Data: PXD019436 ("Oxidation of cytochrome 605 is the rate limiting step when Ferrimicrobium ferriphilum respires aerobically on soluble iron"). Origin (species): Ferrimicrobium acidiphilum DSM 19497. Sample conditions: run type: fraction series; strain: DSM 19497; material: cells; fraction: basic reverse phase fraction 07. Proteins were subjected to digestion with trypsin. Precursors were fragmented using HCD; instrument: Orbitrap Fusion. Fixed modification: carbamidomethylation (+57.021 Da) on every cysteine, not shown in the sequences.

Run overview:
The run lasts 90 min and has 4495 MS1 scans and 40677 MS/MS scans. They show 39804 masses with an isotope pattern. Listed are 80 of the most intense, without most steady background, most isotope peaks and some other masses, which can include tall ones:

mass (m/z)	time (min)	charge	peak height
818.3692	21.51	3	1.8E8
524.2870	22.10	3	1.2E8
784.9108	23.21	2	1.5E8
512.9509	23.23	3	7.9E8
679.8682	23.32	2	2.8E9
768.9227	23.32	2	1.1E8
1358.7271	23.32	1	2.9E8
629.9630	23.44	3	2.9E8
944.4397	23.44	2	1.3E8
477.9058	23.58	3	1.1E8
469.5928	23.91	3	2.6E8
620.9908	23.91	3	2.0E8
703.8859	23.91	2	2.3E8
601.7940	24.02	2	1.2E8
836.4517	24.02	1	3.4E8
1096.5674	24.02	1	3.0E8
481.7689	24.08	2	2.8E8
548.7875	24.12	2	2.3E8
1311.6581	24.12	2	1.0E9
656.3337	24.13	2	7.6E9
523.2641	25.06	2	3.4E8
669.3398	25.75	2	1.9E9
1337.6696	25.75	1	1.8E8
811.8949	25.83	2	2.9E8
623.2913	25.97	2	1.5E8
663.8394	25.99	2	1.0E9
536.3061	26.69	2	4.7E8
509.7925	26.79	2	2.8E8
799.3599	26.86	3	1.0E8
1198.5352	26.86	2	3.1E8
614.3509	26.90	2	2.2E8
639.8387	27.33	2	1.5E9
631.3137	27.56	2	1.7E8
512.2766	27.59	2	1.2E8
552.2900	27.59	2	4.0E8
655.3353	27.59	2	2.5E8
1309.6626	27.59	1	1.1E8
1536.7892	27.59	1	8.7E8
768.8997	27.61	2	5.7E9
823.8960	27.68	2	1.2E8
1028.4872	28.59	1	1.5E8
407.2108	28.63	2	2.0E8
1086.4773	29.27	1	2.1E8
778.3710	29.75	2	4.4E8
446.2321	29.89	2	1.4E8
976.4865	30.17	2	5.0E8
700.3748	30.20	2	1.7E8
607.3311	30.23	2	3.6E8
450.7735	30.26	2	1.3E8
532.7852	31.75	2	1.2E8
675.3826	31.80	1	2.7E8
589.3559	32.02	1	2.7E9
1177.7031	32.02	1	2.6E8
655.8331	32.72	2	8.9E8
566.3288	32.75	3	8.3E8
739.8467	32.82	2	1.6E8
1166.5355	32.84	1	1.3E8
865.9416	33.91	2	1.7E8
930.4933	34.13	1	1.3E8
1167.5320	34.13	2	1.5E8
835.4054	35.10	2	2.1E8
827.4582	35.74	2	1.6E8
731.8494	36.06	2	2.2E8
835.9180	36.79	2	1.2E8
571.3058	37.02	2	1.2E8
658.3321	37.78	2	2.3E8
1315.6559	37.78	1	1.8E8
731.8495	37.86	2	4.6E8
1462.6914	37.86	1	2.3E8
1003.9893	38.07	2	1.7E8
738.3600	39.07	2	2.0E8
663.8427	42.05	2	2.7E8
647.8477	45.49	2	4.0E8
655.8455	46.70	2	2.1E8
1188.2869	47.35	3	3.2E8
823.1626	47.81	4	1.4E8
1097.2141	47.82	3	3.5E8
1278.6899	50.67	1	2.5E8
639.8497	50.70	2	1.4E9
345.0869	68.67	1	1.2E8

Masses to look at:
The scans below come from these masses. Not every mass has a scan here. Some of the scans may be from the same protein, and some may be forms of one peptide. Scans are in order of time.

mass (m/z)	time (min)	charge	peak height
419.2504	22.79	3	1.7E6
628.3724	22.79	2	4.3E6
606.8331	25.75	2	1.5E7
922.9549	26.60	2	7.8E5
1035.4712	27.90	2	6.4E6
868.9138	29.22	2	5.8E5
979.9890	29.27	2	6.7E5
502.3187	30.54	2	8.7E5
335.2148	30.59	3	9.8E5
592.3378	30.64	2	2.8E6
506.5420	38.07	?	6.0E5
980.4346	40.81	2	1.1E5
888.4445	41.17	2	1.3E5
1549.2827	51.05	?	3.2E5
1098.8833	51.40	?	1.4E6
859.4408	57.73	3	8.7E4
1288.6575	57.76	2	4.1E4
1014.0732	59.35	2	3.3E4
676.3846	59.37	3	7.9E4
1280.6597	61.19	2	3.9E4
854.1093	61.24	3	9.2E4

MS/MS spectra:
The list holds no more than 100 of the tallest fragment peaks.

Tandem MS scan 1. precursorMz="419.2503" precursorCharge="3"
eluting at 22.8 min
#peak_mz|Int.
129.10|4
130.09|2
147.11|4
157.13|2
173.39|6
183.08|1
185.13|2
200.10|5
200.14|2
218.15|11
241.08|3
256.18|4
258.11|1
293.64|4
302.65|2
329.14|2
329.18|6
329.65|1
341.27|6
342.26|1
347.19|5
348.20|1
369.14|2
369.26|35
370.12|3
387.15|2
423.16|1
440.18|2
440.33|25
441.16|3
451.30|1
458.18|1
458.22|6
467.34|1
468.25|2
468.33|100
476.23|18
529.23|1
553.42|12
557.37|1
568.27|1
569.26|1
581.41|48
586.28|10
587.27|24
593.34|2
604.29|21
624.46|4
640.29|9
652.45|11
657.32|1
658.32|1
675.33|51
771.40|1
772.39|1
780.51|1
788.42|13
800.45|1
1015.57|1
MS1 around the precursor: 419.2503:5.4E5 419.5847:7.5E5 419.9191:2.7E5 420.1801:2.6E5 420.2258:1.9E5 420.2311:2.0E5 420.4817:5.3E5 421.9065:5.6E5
Call: RVLVLAQEEAK (99%)
Annotated peaks: 147.11 = y_1, 218.15 = y_2, 347.19 = y_3, 476.23 = y_4, 604.29 = y_5, 302.65 = y_5++, 675.33 = y_6, 788.42 = y_7, 256.18 = b_2, 369.26 = b_3, 468.33 = b_4, 581.41 = b_5, 652.45 = b_6, 780.51 = b_7, 129.10 = y_1-H2O, 130.09 = y_1-NH3, 200.14 = y_2-H2O, 329.18 = y_3-H2O, 458.22 = y_4-H2O, 586.28 = y_5-H2O, 587.27 = y_5-NH3, 293.64 = y_5-H2O++, 657.32 = y_6-H2O, 329.65 = y_6-NH3++, 451.30 = b_4-NH3, 341.27 = a_3, 440.33 = a_4, 553.42 = a_5, 624.46 = a_6, 157.13 = internal-LA-CO, 185.13 = internal-LA, 200.10 = internal-AQ, 258.11 = internal-QE, 329.14 = internal-AQE, 369.14 = internal-QEE-H2O, 387.15 = internal-QEE

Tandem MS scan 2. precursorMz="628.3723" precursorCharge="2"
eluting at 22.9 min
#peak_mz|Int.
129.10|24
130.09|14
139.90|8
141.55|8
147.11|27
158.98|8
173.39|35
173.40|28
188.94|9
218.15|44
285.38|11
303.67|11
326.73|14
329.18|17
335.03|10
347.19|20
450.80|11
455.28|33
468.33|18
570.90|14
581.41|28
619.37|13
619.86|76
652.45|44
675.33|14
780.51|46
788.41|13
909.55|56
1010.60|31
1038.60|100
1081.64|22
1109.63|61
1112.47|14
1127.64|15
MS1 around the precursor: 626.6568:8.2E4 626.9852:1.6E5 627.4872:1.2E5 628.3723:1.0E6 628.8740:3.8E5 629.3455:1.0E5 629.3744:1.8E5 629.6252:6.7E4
The same neutral mass as scan 1, in a different charge state and at about the same time. Recurring here: scan 1's b_5, b_6, b_7, y_1, y_2, y_3, y_6 and y_7.
Call: RVLVLAQEEAK (99%)
Annotated peaks: 147.11 = y_1, 218.15 = y_2, 347.19 = y_3, 675.33 = y_6, 788.41 = y_7, 468.33 = b_4, 581.41 = b_5, 652.45 = b_6, 326.73 = b_6++, 780.51 = b_7, 909.55 = b_8, 455.28 = b_8++, 1038.60 = b_9, 1109.63 = b_10, 129.10 = y_1-H2O, 130.09 = y_1-NH3, 329.18 = y_3-H2O, 1010.60 = a_9, 619.37 = precursor-H2O++, 619.86 = precursor-NH3++

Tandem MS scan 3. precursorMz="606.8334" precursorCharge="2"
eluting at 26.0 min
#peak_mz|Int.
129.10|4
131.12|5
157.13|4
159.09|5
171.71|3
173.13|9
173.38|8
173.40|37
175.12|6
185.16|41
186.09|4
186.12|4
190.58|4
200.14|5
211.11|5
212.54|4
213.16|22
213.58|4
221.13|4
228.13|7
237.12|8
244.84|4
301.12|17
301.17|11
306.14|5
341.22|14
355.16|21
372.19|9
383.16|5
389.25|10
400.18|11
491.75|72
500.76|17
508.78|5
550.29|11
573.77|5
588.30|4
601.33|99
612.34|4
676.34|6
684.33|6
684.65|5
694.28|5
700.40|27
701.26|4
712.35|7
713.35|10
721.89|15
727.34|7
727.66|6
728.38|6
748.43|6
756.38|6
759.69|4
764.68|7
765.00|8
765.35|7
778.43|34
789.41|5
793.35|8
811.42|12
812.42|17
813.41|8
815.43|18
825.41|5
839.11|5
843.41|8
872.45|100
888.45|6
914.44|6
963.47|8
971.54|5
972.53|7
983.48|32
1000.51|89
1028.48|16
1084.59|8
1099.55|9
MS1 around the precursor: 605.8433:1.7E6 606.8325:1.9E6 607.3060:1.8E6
Call: IVQGDVPDTLR (99%)
Annotated peaks: 175.12 = y_1, 389.25 = y_3, 601.33 = y_5, 301.17 = y_5++, 700.40 = y_6, 815.43 = y_7, 872.45 = y_8, 1000.51 = y_9, 500.76 = y_9++, 550.29 = y_10++, 213.16 = b_2, 341.22 = b_3, 612.34 = b_6, 983.48 = y_9-NH3, 491.75 = y_9-H2O++, 185.16 = a_2, 186.09 = internal-QG, 200.14 = internal-VQ-CO, 228.13 = internal-VQ, 301.12 = internal-QGD, 400.18 = internal-VQGD

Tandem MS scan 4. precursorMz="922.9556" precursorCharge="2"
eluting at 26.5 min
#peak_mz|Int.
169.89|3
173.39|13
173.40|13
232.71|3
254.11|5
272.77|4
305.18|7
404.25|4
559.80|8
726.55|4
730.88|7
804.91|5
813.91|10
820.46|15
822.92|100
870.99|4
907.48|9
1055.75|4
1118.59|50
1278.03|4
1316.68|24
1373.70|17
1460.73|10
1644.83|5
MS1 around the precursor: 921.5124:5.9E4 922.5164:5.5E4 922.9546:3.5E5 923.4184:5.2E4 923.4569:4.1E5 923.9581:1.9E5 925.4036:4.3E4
Call: AEPSSGPTPNSPAFTVSAK (99%)
Annotated peaks: 305.18 = y_3, 404.25 = y_4, 820.46 = y_8, 907.48 = y_9, 1118.59 = y_11, 559.80 = y_11++, 1316.68 = y_13, 1373.70 = y_14, 1460.73 = y_15, 730.88 = y_15++, 1644.83 = y_17, 822.92 = y_17++, 813.91 = y_17-H2O++

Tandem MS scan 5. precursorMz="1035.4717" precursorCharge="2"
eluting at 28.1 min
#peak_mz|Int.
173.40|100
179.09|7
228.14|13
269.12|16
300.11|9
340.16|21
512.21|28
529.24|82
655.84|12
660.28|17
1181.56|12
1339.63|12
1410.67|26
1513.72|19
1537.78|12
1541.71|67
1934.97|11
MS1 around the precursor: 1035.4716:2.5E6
Call: VQLEEGPGHYAGTAMPGNAGN (90%)
Annotated peaks: 529.24 = y_6, 660.28 = y_7, 228.14 = b_2, 1181.56 = b_11, 1339.63 = b_13, 1410.67 = b_14, 1541.71 = b_15, 512.21 = y_6-NH3, 1513.72 = a_15, 340.16 = internal-PGNA

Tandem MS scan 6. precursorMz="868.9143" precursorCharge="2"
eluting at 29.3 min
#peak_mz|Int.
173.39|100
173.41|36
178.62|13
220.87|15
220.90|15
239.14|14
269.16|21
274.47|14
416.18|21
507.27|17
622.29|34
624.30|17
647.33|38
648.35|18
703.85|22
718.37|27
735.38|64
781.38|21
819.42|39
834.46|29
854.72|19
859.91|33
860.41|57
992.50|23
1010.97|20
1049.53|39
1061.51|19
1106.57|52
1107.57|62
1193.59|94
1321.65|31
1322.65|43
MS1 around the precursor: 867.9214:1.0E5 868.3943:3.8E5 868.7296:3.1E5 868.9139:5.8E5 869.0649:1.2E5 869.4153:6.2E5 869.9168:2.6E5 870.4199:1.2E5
Call: TGQEQSGGSAVLDQFGR (99%)
Annotated peaks: 507.27 = y_4, 622.29 = y_5, 735.38 = y_6, 834.46 = y_7, 992.50 = y_9, 1049.53 = y_10, 1106.57 = y_11, 1193.59 = y_12, 1321.65 = y_13, 416.18 = b_4, 859.91 = precursor-H2O++, 860.41 = precursor-NH3++, 1107.57 = y_11 iso1, 1322.65 = y_13 iso1

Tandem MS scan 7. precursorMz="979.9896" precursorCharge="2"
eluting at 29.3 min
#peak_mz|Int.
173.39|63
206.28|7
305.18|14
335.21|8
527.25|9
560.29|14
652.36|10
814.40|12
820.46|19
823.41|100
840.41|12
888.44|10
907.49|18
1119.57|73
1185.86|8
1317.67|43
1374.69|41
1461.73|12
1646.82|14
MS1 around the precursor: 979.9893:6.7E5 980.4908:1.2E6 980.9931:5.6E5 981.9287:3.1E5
Compared with scan 4, the neutral mass is about 114.07 Da heavier. Recurring here: scan 4's y_3, y_8 and y_9.
Call: LAEPSSGPTPN[+0.9840]SPAFTVSAK (90%)
Annotated peaks: 305.18 = y_3, 652.36 = y_6, 820.46 = y_8, 907.49 = y_9, 1119.57 = y_11, 560.29 = y_11++, 1317.67 = y_13, 1374.69 = y_14, 1461.73 = y_15, 823.41 = y_17++, 840.41 = b_9, 814.40 = y_17-H2O++, 527.25 = internal-PSSGPT

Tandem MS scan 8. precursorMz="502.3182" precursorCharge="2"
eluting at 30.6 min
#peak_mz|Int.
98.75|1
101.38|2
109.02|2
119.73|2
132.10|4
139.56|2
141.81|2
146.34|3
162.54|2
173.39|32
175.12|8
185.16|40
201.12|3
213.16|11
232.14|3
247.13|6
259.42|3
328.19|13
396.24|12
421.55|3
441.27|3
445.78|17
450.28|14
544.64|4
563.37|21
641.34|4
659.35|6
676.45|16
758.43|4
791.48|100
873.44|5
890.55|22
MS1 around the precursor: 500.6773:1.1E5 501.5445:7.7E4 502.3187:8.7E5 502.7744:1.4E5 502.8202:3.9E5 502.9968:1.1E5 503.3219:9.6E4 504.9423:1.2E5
Call: IVDLLFKR (99%)
Annotated peaks: 175.12 = y_1, 450.28 = y_3, 563.37 = y_4, 676.45 = y_5, 791.48 = y_6, 396.24 = y_6++, 890.55 = y_7, 445.78 = y_7++, 213.16 = b_2, 328.19 = b_3, 441.27 = b_4, 185.16 = a_2

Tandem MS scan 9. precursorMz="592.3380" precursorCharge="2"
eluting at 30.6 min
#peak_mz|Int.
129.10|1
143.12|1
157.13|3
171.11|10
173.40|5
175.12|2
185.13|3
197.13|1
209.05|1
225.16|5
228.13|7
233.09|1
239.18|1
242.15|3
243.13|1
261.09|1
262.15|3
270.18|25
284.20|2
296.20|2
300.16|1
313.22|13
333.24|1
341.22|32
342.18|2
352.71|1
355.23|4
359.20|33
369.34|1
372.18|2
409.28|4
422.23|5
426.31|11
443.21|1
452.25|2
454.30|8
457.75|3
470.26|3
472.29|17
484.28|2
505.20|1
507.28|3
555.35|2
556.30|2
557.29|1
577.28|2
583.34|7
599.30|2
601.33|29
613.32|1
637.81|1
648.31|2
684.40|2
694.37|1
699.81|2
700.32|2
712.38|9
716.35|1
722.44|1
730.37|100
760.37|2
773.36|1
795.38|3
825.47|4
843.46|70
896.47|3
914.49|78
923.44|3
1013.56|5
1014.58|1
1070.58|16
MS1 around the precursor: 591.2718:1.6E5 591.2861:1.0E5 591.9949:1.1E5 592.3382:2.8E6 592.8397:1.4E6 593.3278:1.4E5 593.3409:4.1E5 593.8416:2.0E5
Call: LGVAIEEIPSR (99%)
Annotated peaks: 175.12 = y_1, 262.15 = y_2, 359.20 = y_3, 472.29 = y_4, 601.33 = y_5, 730.37 = y_6, 843.46 = y_7, 422.23 = y_7++, 914.49 = y_8, 457.75 = y_8++, 1013.56 = y_9, 507.28 = y_9++, 1070.58 = y_10, 171.11 = b_2, 270.18 = b_3, 341.22 = b_4, 454.30 = b_5, 825.47 = b_8, 342.18 = y_3-NH3, 896.47 = y_8-H2O, 694.37 = b_7-H2O, 143.12 = a_2, 313.22 = a_4, 426.31 = a_5, 157.13 = internal-AI-CO, 185.13 = internal-AI, 228.13 = internal-GVA, 243.13 = internal-IE, 284.20 = internal-VAI, 372.18 = internal-IEE, 443.21 = internal-AIEE

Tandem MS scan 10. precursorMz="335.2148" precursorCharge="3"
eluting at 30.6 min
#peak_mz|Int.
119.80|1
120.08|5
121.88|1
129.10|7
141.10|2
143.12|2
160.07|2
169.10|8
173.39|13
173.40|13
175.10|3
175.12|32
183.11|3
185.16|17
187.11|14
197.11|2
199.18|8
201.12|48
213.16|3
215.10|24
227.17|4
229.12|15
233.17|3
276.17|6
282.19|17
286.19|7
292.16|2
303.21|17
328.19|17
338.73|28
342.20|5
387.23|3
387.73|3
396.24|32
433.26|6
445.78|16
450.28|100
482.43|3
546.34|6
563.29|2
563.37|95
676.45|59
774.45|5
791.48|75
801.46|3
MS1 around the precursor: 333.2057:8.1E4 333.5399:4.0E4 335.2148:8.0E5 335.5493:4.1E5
Same neutral mass as scan 8, at another charge and at about the same time. Shared peaks include scan 8's b_3, y_1, y_3, y_4, y_5, y_6, y_6++ and y_7++.
Call: IVDLLFKR (99%)
Annotated peaks: 175.12 = y_1, 303.21 = y_2, 450.28 = y_3, 563.37 = y_4, 282.19 = y_4++, 676.45 = y_5, 338.73 = y_5++, 791.48 = y_6, 396.24 = y_6++, 445.78 = y_7++, 213.16 = b_2, 328.19 = b_3, 286.19 = y_2-NH3, 433.26 = y_3-NH3, 546.34 = y_4-NH3, 774.45 = y_6-NH3, 387.23 = y_6-H2O++, 387.73 = y_6-NH3++, 185.16 = a_2, 187.11 = internal-VD-CO, 199.18 = internal-LL-CO, 201.12 = internal-DL-CO, 215.10 = internal-VD, 227.17 = internal-LL, 229.12 = internal-DL, 276.17 = internal-FK, 342.20 = internal-DLL, 120.08 = F immonium

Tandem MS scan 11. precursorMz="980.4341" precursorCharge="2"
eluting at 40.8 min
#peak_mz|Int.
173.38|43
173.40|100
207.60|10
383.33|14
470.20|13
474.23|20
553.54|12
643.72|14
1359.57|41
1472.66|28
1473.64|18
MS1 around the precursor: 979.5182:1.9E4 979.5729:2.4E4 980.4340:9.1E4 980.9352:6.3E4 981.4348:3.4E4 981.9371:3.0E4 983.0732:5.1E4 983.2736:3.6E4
Call: DWSVIDSYDYELPSDR (60%)
Annotated peaks: 474.23 = y_4, 1359.57 = y_11, 1472.66 = y_12, 470.20 = b_4-H2O

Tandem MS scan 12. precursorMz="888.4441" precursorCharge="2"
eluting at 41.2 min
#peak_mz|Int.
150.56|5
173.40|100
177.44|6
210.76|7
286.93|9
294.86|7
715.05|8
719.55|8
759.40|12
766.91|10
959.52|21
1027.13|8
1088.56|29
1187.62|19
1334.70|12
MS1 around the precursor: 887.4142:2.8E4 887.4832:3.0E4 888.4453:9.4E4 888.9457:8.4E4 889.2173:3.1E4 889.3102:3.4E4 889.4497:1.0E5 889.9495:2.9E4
Call: GGEPTFVESLDALEVGR (90%)
Annotated peaks: 759.40 = y_7, 959.52 = y_9, 1088.56 = y_10, 1187.62 = y_11, 1334.70 = y_12, 766.91 = y_14++

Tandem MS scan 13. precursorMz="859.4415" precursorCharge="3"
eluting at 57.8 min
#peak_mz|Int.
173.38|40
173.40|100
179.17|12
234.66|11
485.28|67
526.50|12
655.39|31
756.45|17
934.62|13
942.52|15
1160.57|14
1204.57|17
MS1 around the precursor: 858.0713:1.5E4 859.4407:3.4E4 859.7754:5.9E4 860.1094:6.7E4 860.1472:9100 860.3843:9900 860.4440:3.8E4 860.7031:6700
Call: YGVVDEEVIAEVLAM[+15.9949]WTGIPVNR (90%)
Annotated peaks: 485.28 = y_4, 655.39 = y_6, 756.45 = y_7, 942.52 = y_8, 1160.57 = y_10, 1204.57 = b_11

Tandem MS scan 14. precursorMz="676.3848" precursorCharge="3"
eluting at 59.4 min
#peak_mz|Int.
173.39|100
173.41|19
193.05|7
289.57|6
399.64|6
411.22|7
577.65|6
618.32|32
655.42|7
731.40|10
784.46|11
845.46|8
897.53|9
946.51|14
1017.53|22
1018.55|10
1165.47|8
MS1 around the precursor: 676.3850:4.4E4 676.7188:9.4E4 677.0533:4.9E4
Call: LDLSIIELIATNITDNIR (90%)
Annotated peaks: 618.32 = y_5, 731.40 = y_6, 845.46 = y_7, 946.51 = y_8, 1017.53 = y_9, 655.42 = b_6, 784.46 = b_7, 897.53 = b_8, 411.22 = b_4-H2O

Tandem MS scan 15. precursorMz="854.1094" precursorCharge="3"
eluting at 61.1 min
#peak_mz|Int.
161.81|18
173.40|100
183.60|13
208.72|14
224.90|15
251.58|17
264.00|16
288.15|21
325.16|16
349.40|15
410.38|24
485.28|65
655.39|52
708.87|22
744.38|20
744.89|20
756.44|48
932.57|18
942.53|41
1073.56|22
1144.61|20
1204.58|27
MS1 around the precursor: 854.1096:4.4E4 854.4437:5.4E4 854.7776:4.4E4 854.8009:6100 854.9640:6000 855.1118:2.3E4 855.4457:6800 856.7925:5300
Compared with scan 13, the neutral mass is about 16.00 Da lighter. Recurring here: that scan's b_11, y_4, y_6, y_7 and y_8.
Call: YGVVDEEVIAEVLAMWTGIPVNR (90%)
Annotated peaks: 485.28 = y_4, 655.39 = y_6, 756.44 = y_7, 942.53 = y_8, 1073.56 = y_9, 1144.61 = y_10, 1204.58 = b_11

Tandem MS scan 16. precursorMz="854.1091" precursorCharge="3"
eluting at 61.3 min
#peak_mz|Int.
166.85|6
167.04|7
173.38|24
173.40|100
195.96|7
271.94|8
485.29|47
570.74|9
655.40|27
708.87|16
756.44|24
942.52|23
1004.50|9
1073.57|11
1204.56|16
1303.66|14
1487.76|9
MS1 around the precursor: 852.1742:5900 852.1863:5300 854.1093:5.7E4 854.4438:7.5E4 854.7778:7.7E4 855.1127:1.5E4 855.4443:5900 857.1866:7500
Same precursor as scan 15 and at about the same time. Shared peaks include that scan's b_11, y_4, y_6, y_7, y_8 and y_9.
Call: YGVVDEEVIAEVLAMWTGIPVNR (90%)
Annotated peaks: 485.29 = y_4, 655.40 = y_6, 756.44 = y_7, 942.52 = y_8, 1073.57 = y_9, 1004.50 = b_9, 1204.56 = b_11, 1303.66 = b_12, 1487.76 = b_14

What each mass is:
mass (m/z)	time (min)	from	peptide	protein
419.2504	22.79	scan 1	RVLVLAQEEAK	clpC1
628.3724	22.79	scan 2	RVLVLAQEEAK	clpC1
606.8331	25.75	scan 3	IVQGDVPDTLR	clpC1
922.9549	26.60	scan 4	AEPSSGPTPNSPAFTVSAK	clpC1
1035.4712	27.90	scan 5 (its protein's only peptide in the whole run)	VQLEEGPGHYAGTAMPGNAGN	Sortase family protein (A0A0D8FPY8) (rests on one peptide)
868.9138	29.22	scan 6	TGQEQSGGSAVLDQFGR	clpC1
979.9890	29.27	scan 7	LAEPSSGPTPN[+0.9840]SPAFTVSAK	clpC1
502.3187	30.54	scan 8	IVDLLFKR	clpC1
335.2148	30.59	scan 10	IVDLLFKR	clpC1
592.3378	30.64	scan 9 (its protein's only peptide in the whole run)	LGVAIEEIPSR	Glycosyl transferase family 2 (A0A0D8FX89) (rests on one peptide)
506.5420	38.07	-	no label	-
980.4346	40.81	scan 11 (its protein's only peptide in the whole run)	DWSVIDSYDYELPSDR (uncertain)	queA, if the peptide is right (rests on one peptide)
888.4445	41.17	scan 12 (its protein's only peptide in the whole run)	GGEPTFVESLDALEVGR	madA (rests on one peptide)
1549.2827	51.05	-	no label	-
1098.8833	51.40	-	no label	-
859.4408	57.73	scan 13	YGVVDEEVIAEVLAM[+15.9949]WTGIPVNR	clpC1
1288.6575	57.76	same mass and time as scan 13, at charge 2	YGVVDEEVIAEVLAM[+15.9949]WTGIPVNR	clpC1
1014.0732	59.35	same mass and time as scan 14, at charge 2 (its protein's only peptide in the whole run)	LDLSIIELIATNITDNIR	dnaA1 (rests on one peptide)
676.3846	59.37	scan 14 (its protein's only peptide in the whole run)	LDLSIIELIATNITDNIR	dnaA1 (rests on one peptide)
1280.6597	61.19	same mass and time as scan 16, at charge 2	YGVVDEEVIAEVLAMWTGIPVNR	clpC1
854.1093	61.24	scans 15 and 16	YGVVDEEVIAEVLAMWTGIPVNR	clpC1

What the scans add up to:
- Scans 1, 2, 3, 4, 6, 7, 8, 10, 13, 15 and 16: 7 peptides of ATP-dependent Clp protease ATP-binding subunit ClpC1 (clpC1, A0A0D8FUM5). These scans cover residues 24-34, 79-98, 172-188, 245-255, 488-510 and 741-748 of its 842 residues.